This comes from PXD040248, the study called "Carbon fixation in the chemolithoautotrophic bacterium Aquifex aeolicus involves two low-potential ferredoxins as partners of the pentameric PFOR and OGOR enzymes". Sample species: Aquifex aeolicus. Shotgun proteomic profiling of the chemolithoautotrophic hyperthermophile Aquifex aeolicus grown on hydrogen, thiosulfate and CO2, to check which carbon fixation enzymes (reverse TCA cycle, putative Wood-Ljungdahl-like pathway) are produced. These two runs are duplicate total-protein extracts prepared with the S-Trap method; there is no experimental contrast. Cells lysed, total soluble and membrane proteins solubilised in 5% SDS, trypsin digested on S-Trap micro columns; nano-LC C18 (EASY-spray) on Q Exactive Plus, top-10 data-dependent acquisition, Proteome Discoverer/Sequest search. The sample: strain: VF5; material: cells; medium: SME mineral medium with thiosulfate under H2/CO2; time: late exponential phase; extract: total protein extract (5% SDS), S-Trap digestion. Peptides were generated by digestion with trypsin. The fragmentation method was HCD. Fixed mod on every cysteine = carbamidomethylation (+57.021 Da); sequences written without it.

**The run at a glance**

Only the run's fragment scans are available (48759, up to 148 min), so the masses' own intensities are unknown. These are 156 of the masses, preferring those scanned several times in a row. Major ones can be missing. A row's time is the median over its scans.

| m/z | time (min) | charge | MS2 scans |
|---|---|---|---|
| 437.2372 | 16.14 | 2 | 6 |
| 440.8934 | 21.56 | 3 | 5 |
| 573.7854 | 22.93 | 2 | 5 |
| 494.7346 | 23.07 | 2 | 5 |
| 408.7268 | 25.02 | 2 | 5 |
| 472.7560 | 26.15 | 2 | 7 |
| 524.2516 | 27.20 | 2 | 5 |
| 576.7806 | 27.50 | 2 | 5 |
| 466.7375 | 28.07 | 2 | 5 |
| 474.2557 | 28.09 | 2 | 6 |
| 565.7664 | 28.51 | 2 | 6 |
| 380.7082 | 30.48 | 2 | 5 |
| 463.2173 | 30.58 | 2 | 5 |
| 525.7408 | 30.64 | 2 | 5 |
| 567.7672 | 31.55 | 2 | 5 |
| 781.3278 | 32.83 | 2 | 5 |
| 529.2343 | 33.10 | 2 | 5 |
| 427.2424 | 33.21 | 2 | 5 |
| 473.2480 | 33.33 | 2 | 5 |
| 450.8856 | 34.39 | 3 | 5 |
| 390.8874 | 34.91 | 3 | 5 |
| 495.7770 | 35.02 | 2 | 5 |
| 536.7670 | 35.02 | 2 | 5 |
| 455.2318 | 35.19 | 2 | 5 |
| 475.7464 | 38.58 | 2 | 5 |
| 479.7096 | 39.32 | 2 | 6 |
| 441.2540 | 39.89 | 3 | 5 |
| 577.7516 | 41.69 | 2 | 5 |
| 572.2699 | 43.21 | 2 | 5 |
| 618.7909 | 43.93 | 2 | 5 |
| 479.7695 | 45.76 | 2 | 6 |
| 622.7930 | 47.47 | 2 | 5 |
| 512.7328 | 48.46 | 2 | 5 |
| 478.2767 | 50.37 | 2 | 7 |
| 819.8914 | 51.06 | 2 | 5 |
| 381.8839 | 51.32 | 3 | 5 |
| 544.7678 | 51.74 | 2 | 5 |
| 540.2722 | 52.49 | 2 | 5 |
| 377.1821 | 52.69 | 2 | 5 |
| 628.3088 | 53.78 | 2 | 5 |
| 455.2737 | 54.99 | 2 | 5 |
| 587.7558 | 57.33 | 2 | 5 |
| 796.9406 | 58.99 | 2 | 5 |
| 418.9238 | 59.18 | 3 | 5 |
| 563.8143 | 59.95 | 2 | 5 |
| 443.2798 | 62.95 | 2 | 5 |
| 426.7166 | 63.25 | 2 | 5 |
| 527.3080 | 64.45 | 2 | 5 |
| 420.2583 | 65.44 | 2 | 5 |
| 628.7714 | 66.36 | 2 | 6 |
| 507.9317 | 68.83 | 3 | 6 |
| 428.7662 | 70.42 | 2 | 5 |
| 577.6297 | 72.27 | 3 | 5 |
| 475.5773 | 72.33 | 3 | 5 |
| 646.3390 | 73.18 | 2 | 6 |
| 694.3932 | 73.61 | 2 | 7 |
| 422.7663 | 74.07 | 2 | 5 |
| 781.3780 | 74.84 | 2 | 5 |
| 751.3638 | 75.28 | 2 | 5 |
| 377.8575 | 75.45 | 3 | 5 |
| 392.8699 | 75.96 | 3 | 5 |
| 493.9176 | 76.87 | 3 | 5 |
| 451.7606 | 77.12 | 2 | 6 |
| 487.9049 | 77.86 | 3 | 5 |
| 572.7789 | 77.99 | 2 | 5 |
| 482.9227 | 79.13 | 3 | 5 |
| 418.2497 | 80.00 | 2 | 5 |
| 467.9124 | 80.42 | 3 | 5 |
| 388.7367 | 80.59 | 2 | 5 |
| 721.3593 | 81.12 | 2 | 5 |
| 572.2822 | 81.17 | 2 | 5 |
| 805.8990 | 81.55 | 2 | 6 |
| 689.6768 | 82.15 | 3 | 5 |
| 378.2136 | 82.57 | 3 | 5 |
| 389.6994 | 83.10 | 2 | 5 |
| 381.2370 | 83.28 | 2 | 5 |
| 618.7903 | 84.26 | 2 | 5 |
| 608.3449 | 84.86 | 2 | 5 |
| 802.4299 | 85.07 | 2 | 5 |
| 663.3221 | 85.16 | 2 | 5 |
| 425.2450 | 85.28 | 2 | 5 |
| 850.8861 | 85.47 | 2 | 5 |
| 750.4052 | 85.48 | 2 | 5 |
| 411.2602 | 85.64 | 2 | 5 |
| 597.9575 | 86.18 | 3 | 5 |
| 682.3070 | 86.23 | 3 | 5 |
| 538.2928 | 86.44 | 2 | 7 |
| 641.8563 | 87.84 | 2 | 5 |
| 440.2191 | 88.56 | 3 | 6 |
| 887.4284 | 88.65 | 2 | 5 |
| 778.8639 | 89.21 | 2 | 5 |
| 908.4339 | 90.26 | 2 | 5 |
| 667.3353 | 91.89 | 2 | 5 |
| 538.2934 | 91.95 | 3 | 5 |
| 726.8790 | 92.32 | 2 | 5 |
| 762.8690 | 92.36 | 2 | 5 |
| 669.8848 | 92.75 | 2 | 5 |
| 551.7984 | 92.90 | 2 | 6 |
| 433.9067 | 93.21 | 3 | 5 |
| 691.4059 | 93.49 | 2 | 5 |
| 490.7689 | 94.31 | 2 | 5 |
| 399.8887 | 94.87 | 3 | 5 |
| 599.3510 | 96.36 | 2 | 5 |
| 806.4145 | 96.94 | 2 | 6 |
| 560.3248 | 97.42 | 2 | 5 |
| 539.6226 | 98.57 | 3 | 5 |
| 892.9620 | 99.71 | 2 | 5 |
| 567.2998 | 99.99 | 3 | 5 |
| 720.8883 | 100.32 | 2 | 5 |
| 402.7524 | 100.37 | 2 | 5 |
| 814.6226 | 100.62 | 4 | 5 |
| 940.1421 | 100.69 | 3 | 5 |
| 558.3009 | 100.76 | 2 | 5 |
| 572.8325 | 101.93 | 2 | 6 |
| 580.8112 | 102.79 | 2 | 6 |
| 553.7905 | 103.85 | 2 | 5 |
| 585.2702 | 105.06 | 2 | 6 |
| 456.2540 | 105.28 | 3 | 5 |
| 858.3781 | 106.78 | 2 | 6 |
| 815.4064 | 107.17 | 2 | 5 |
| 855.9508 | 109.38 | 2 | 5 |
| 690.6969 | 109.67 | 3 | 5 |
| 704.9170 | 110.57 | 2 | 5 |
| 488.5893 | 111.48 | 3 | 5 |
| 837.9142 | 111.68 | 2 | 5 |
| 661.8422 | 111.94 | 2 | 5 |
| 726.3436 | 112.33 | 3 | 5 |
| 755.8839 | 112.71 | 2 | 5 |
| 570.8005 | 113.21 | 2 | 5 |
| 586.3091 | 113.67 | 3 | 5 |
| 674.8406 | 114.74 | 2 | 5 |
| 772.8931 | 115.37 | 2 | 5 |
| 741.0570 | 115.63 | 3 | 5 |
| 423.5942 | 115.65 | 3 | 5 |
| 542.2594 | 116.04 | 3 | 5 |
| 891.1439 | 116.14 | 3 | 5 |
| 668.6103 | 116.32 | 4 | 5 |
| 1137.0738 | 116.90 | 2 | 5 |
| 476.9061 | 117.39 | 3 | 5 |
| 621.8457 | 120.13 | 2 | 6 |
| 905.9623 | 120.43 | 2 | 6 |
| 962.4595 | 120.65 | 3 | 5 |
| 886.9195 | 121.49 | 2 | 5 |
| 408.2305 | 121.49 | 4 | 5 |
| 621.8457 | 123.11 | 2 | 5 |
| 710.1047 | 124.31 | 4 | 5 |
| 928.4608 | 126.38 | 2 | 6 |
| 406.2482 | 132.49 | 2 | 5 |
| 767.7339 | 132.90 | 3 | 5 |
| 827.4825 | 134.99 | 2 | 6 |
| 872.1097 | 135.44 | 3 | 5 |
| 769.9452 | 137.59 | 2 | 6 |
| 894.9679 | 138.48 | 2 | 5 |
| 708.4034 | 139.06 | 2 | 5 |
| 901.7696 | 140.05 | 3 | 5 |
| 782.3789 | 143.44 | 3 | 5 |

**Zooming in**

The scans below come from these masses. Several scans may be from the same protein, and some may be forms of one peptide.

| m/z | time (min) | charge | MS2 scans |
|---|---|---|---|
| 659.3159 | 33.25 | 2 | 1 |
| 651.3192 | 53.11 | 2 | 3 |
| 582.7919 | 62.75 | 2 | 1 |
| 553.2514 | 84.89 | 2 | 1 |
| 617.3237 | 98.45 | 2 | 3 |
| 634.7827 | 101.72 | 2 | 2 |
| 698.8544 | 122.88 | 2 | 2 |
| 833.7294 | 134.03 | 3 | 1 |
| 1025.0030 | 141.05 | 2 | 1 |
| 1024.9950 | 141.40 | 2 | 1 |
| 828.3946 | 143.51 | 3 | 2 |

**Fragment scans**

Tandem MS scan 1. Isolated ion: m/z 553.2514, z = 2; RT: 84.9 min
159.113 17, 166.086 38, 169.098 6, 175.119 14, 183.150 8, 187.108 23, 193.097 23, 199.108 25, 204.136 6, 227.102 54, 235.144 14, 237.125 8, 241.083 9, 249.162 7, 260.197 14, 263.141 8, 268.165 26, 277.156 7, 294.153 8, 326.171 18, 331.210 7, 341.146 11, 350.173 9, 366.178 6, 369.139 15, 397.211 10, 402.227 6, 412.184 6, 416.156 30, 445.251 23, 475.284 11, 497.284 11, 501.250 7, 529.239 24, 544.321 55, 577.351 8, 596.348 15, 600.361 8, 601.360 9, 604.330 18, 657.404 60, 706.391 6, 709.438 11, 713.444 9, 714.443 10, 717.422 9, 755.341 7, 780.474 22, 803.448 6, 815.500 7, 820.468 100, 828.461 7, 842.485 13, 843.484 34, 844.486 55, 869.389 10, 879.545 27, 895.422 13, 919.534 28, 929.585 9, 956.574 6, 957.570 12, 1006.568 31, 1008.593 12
Labelled peaks:
166.086,y1
237.125,y2
416.156,b3
529.239,b4
755.341,b6
869.389,b7
501.250,a4
Rank 1: YDHLPENAF
Certainty: likely, 75%

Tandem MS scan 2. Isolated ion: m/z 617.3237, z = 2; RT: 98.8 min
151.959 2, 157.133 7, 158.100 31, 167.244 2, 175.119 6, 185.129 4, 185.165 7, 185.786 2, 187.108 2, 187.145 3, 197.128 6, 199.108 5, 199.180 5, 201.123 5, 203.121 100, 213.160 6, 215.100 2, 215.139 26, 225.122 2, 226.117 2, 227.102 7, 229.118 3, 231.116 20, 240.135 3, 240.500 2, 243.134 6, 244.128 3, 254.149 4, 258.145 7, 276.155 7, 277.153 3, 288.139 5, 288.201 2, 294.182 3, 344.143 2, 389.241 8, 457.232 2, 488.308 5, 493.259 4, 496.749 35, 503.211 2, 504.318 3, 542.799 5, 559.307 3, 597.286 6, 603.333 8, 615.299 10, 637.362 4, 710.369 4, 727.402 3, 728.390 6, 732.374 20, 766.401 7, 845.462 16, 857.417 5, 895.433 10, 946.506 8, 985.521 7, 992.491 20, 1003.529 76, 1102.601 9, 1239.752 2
Labelled peaks:
276.155,y2
389.241,y3
488.308,y4
603.333,y5
732.374,y6
845.462,y7
946.506,y8
1003.529,y9
1102.601,y10
231.116,b2
288.139,b3
258.145,y2-H2O
985.521,y9-H2O
493.259,y9-H2O++
542.799,y10-H2O++
203.121,a2
185.165,int. VI-CO
187.145,int. TI-CO
197.128,int. TI-H2O
213.160,int. VI
215.139,int. TI
225.122,int. IE-H2O
243.134,int. IE
344.143,int. EDV
457.232,int. IEDV
Rank 1: MVGTIEDVIEK
Certainty: near certain, 99%

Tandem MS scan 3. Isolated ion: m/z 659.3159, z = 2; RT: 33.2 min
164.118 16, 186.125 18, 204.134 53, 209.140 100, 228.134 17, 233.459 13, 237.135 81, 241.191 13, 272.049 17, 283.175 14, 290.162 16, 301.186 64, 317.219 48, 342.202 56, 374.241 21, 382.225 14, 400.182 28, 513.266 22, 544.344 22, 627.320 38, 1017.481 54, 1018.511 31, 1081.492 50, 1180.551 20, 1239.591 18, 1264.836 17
Labelled peaks:
204.134,y2
301.186,y3
1081.492,y10
1180.551,y11
237.135,b2
186.125,y2-H2O
283.175,y3-H2O
290.162,b3-H2O
209.140,a2
627.320,precursor-CH4SO++
Rank 1: HVAEQFTGM(ox)PGK
Certainty: likely, 75%

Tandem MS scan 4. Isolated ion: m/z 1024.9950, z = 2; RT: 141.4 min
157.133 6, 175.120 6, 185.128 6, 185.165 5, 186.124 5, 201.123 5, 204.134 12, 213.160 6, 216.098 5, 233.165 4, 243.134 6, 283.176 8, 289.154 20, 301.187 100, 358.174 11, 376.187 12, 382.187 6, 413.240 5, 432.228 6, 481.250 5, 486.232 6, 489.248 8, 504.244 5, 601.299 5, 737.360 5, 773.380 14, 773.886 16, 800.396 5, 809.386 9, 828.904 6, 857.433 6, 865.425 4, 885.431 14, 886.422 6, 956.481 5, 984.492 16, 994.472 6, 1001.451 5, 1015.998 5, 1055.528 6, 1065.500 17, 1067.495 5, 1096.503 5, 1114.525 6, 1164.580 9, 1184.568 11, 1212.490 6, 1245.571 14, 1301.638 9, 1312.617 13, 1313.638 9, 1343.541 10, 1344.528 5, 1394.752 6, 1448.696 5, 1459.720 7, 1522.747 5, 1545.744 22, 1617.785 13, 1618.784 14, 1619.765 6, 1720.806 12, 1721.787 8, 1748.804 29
Labelled peaks:
204.134,y2
301.187,y3
432.228,y4
489.248,y5
737.360,y7
865.425,y8
994.472,y9
1065.500,y10
1164.580,y11
1301.638,y12
1448.696,y13
1545.744,y14
773.380,y14++
289.154,b2
376.187,b3
504.244,b4
601.299,b5
885.431,b7
984.492,b8
1055.528,b9
1184.568,b10
1312.617,b11
1617.785,b14
809.386,b14++
1748.804,b15
186.124,y2-H2O
283.176,y3-H2O
828.904,y15-NH3++
358.174,b3-H2O
486.232,b4-H2O
857.433,a7
1720.806,a15
1015.998,precursor-H2O++
201.123,int. LS
216.098,int. SQ
382.187,int. PFH
773.886,y14++ isotope
1618.784,b14 isotope
Rank 1: (fo)-FLSQPFHVAEQFTGMPGK
Certainty: likely, 75%

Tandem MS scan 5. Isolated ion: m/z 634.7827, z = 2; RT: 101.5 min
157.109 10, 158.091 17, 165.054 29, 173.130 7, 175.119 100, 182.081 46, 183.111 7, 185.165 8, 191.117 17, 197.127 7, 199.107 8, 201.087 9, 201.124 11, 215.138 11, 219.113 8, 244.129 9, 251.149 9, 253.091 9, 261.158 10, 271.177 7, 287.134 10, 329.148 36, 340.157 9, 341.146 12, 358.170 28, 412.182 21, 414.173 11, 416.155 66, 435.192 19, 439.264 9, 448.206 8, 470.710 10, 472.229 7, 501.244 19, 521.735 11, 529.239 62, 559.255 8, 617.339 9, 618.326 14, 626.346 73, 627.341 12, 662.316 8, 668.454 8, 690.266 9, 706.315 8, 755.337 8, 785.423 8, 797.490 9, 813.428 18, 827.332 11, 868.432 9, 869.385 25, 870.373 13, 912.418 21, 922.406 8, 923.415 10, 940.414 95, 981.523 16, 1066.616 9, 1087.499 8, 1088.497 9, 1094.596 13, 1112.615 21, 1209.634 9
Labelled peaks:
182.081,y1
329.148,y2
416.155,b3
529.239,b4
755.337,b6
869.385,b7
435.192,b7++
940.414,b8
470.710,b8++
922.406,b8-H2O
501.244,a4
912.418,a8
341.146,int. PEN
412.182,int. PENA
Rank 1: YDHLPENAFY
Certainty: near certain, 99%

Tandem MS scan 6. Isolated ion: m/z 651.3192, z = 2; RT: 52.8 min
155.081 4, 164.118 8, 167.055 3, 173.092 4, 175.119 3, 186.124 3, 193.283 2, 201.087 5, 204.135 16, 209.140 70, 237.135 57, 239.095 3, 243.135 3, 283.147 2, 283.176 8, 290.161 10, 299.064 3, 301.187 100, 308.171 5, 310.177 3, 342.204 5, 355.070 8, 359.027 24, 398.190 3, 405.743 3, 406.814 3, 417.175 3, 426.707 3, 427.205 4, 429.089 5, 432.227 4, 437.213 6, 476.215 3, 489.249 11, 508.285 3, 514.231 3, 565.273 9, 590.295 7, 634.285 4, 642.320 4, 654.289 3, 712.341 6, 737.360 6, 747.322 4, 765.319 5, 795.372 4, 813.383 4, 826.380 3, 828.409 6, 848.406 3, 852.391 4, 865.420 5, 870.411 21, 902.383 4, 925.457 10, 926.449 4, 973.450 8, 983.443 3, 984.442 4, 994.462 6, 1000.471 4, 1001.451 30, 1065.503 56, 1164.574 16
Labelled peaks:
204.135,y2
301.187,y3
432.227,y4
489.249,y5
590.295,y6
737.360,y7
865.420,y8
994.462,y9
1065.503,y10
1164.574,y11
237.135,b2
308.171,b3
437.213,b4
565.273,b5
712.341,b6
813.383,b7
870.411,b8
1001.451,b9
186.124,y2-H2O
283.176,y3-H2O
848.406,y8-NH3
290.161,b3-H2O
795.372,b7-H2O
398.190,b7-H2O++
852.391,b8-H2O
426.707,b8-H2O++
983.443,b9-H2O
209.140,a2
973.450,a9
642.320,precursor-H2O++
155.081,int. PG
173.092,int. AE-CO
201.087,int. AE
476.215,int. AEQF
Rank 1: HVAEQFTGMPGK
Certainty: near certain, 99%

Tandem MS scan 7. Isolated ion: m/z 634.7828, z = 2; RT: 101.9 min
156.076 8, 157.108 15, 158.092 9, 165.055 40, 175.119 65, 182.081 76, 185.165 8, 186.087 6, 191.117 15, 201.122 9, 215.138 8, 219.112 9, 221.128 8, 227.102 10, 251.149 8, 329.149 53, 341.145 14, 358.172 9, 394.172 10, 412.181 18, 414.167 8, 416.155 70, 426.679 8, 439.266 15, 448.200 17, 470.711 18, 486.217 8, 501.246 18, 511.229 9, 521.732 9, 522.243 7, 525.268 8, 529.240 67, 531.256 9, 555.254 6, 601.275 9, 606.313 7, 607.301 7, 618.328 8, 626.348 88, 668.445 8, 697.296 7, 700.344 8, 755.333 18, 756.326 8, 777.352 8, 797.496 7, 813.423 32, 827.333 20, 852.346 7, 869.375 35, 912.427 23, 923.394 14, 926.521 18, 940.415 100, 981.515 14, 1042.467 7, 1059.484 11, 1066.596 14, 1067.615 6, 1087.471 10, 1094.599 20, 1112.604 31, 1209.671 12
The same precursor as scan 5 and at about the same time. Recurring here: scan 5's b3, b4, b6, b7, b8, b8++, y1 and y2.
Labelled peaks:
182.081,y1
329.149,y2
416.155,b3
529.240,b4
755.333,b6
869.375,b7
940.415,b8
470.711,b8++
511.229,b4-H2O
852.346,b7-NH3
426.679,b7-NH3++
923.394,b8-NH3
501.246,a4
341.145,int. PEN
412.181,int. PENA
Rank 1: YDHLPENAFY
Certainty: near certain, 99%

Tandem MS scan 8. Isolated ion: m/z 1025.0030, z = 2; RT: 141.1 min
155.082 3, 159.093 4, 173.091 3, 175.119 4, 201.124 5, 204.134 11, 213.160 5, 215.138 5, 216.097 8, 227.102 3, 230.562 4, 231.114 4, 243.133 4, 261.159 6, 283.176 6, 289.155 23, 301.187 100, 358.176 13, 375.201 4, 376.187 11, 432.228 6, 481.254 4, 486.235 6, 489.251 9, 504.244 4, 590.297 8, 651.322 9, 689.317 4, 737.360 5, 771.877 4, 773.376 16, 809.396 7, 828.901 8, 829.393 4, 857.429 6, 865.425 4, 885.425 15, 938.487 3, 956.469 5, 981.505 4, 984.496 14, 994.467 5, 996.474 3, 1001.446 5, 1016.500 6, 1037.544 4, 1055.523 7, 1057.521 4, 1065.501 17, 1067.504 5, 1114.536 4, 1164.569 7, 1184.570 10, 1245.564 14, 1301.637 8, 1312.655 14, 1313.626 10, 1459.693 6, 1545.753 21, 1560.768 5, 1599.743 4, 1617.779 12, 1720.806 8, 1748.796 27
Compared with scan 6, this peptide measures about 747.37 Da heavier. The peaks in common include that scan's y4, y5, y6, y7, y8, y9, y10 and y11. Shifted by that mass: that scan's b2 to 984.496 (b8 here), b3 to 1055.523 (b9 here), b4 to 1184.570 (b10 here), b5 to 1312.655 (b11 here), b6 to 1459.693 (b12 here).
Labelled peaks:
204.134,y2
301.187,y3
432.228,y4
489.251,y5
590.297,y6
737.360,y7
865.425,y8
994.467,y9
1065.501,y10
1164.569,y11
1301.637,y12
651.322,y12++
1545.753,y14
773.376,y14++
289.155,b2
376.187,b3
504.244,b4
885.425,b7
984.496,b8
1055.523,b9
1184.570,b10
1312.655,b11
1459.693,b12
1560.768,b13
1617.779,b14
809.396,b14++
1748.796,b15
283.176,y3-H2O
828.901,y15-NH3++
358.176,b3-H2O
486.235,b4-H2O
771.877,b13-H2O++
1599.743,b14-H2O
261.159,a2
857.429,a7
1720.806,a15
1016.500,precursor-NH3++
155.082,int. PG
201.124,int. LS
216.097,int. SQ
481.254,int. PFHV
Rank 1: (fo)-FLSQPFHVAEQFTGMPGK
Certainty: likely, 75%

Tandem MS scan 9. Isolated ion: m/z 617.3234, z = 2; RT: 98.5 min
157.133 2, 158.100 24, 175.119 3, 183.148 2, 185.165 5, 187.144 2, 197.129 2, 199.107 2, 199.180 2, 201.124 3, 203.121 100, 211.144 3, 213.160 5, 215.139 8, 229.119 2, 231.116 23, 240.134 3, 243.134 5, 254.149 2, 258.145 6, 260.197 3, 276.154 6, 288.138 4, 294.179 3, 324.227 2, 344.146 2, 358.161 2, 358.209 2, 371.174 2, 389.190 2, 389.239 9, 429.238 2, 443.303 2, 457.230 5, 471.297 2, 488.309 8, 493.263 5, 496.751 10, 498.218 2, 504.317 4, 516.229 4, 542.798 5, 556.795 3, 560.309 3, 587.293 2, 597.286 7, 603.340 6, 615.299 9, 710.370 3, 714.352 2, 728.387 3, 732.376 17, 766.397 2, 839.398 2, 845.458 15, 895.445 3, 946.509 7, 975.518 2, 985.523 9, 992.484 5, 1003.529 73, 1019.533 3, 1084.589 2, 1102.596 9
Same precursor as scan 2 and at about the same time. The peaks in common include that scan's y3, y4, y5, y6, y7, y8, y9 and y10.
Labelled peaks:
276.154,y2
389.239,y3
488.309,y4
603.340,y5
732.376,y6
845.458,y7
946.509,y8
1003.529,y9
1102.596,y10
231.116,b2
288.138,b3
258.145,y2-H2O
985.523,y9-H2O
493.263,y9-H2O++
1084.589,y10-H2O
542.798,y10-H2O++
371.174,b4-H2O
203.121,a2
185.165,int. VI-CO
187.144,int. TI-CO
197.129,int. TI-H2O
213.160,int. VI
215.139,int. TI
243.134,int. IE
344.146,int. EDV
358.161,int. IED
457.230,int. IEDV
Rank 1: MVGTIEDVIEK
Certainty: near certain, 99%

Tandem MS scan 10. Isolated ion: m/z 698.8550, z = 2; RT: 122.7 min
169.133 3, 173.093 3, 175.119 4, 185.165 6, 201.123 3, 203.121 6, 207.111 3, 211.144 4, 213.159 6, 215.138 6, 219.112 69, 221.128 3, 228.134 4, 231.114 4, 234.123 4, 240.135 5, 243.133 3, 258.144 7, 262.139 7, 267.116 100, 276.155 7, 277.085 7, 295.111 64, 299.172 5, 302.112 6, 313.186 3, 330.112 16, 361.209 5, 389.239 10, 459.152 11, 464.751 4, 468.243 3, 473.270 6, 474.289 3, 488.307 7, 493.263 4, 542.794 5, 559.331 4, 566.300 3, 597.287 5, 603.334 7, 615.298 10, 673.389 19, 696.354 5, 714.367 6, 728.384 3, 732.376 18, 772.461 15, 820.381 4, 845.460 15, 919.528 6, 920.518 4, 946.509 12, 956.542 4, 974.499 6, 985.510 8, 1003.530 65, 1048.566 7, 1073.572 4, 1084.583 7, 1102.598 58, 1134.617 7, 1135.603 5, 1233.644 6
Compared with scan 2, the neutral mass is about 163.06 Da heavier. The peaks in common include that scan's y3, y4, y5, y6, y7, y8, y9 and y10.
Labelled peaks:
276.155,y2
389.239,y3
488.307,y4
603.334,y5
732.376,y6
845.460,y7
946.509,y8
1003.530,y9
1102.598,y10
1233.644,y11
295.111,b2
258.144,y2-H2O
714.367,y6-H2O
464.751,y8-H2O++
985.510,y9-H2O
493.263,y9-H2O++
1084.583,y10-H2O
542.794,y10-H2O++
267.116,a2
185.165,int. VI-CO
203.121,int. MV-CO
213.159,int. VI
215.138,int. TI
231.114,int. MV
243.133,int. IE
Rank 1: YMVGTIEDVIEK
Certainty: near certain, 99%

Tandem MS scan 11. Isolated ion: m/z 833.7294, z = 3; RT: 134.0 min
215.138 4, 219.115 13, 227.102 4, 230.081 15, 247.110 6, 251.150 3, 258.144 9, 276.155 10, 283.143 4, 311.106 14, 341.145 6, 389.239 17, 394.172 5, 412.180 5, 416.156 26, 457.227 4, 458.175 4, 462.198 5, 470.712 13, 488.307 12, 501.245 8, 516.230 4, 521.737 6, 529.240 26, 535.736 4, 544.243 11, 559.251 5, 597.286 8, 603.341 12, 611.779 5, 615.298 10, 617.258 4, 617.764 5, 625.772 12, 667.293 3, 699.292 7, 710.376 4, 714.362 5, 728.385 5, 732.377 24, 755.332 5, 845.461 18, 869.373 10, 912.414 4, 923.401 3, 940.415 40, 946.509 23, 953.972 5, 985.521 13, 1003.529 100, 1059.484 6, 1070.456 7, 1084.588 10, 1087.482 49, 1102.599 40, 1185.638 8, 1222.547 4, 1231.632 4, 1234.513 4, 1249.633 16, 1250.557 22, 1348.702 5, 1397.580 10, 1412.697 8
Compared with scan 10, the neutral mass is about 1102.47 Da heavier. Recurring here: that scan's y2, y3, y4, y6, y7, y8, y9 and y10. Moved by the same mass: that scan's b2 to 1397.580 (b11 here).
Labelled peaks:
276.155,y2
389.239,y3
488.307,y4
732.377,y6
845.461,y7
946.509,y8
1003.529,y9
1102.599,y10
1249.633,y11
1412.697,y12
416.156,b3
529.240,b4
755.332,b6
869.373,b7
940.415,b8
470.712,b8++
1087.482,b9
544.243,b9++
1250.557,b10
625.772,b10++
1397.580,b11
699.292,b11++
258.144,y2-H2O
714.362,y6-H2O
985.521,y9-H2O
1084.588,y10-H2O
1185.638,y11-CH4SO
1231.632,y11-H2O
1348.702,y12-CH4SO
462.198,b8-NH3++
1070.456,b9-NH3
535.736,b9-NH3++
617.258,b10-NH3++
501.245,a4
912.414,a8
1059.484,a9
1222.547,a10
215.138,int. TI
219.115,int. M(ox)V-CO
227.102,int. PE
247.110,int. M(ox)V
251.150,int. HL
311.106,int. YM(ox)
341.145,int. PEN
412.180,int. PENA
457.227,int. IEDV
458.175,int. FYM(ox)
559.251,int. PENAF
617.764,b10-NH3++ isotope
Rank 1: YDHLPENAFYM(ox)VGTIEDVIEK
Certainty: near certain, 99%

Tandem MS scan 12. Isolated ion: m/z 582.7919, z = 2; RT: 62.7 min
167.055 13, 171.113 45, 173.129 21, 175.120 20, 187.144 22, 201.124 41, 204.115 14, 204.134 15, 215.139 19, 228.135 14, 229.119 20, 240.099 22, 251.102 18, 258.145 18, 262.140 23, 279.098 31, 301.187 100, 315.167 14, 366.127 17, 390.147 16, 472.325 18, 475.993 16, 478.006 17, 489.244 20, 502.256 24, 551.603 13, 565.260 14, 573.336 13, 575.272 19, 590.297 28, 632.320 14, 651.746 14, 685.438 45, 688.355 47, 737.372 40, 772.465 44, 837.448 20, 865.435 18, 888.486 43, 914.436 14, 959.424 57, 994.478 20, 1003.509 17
Against scan 6, the neutral mass is about 137.05 Da lighter. Shared peaks include that scan's y2, y3, y5, y6, y7, y8 and y9. Shifted by that mass: scan 6's b3 to 171.113 (b2 here).
Labelled peaks:
204.134,y2
301.187,y3
489.244,y5
590.297,y6
737.372,y7
865.435,y8
994.478,y9
171.113,b2
575.272,b5
Rank 1: VAEQFTGMPGK
Certainty: near certain, 99%

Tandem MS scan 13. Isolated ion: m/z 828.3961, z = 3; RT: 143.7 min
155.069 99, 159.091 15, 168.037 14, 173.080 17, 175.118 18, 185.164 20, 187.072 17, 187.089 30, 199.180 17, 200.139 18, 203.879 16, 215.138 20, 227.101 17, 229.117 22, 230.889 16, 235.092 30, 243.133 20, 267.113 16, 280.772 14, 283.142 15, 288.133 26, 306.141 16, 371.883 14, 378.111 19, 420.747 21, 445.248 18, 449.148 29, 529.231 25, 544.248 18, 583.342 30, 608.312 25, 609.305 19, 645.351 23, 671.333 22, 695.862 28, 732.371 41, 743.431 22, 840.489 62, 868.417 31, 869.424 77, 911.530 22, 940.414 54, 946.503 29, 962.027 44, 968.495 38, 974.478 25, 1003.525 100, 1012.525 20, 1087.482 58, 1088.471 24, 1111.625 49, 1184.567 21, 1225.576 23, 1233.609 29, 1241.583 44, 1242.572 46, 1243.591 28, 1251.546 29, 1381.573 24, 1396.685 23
Against scan 11, this peptide measures about 16.00 Da lighter. Shared peaks include that scan's b4, b8, b9, b9++, y6, y8 and y9. Moved by the same mass: scan 11's b11 to 1381.573, y11 to 1233.609, y12 to 1396.685.
Labelled peaks:
732.371,y6
946.503,y8
1003.525,y9
1233.609,y11
1396.685,y12
529.231,b4
940.414,b8
1087.482,b9
544.248,b9++
1381.573,b11
608.312,y11-H2O++
Rank 1: YDHLPENAFYMVGTIEDVIEK
Certainty: very likely, 90%

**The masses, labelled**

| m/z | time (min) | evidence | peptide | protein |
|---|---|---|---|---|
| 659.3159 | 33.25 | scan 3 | HVAEQFTGM(ox)PGK (uncertain) | atpD, if the peptide is right |
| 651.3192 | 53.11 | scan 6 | HVAEQFTGMPGK | atpD |
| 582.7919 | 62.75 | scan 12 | VAEQFTGMPGK | atpD |
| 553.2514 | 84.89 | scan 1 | YDHLPENAF (uncertain) | atpD, if the peptide is right |
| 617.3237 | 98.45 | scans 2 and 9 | MVGTIEDVIEK | atpD |
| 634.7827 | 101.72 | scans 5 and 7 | YDHLPENAFY | atpD |
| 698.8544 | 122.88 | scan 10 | YMVGTIEDVIEK | atpD |
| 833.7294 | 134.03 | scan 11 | YDHLPENAFYM(ox)VGTIEDVIEK | atpD |
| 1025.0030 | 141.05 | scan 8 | (fo)-FLSQPFHVAEQFTGMPGK (uncertain) | atpD, if the peptide is right |
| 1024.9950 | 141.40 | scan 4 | (fo)-FLSQPFHVAEQFTGMPGK (uncertain) | atpD, if the peptide is right |
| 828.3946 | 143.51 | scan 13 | YDHLPENAFYMVGTIEDVIEK | atpD |

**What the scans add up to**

- Scans 2, 5, 6, 7, 9, 10, 11, 12 and 13: 6 peptides of ATP synthase subunit beta (atpD, O67828). These scans cover residues 420-431 and 450-470 of its 478 residues. Scans 1, 3, 4 and 8 may belong here too.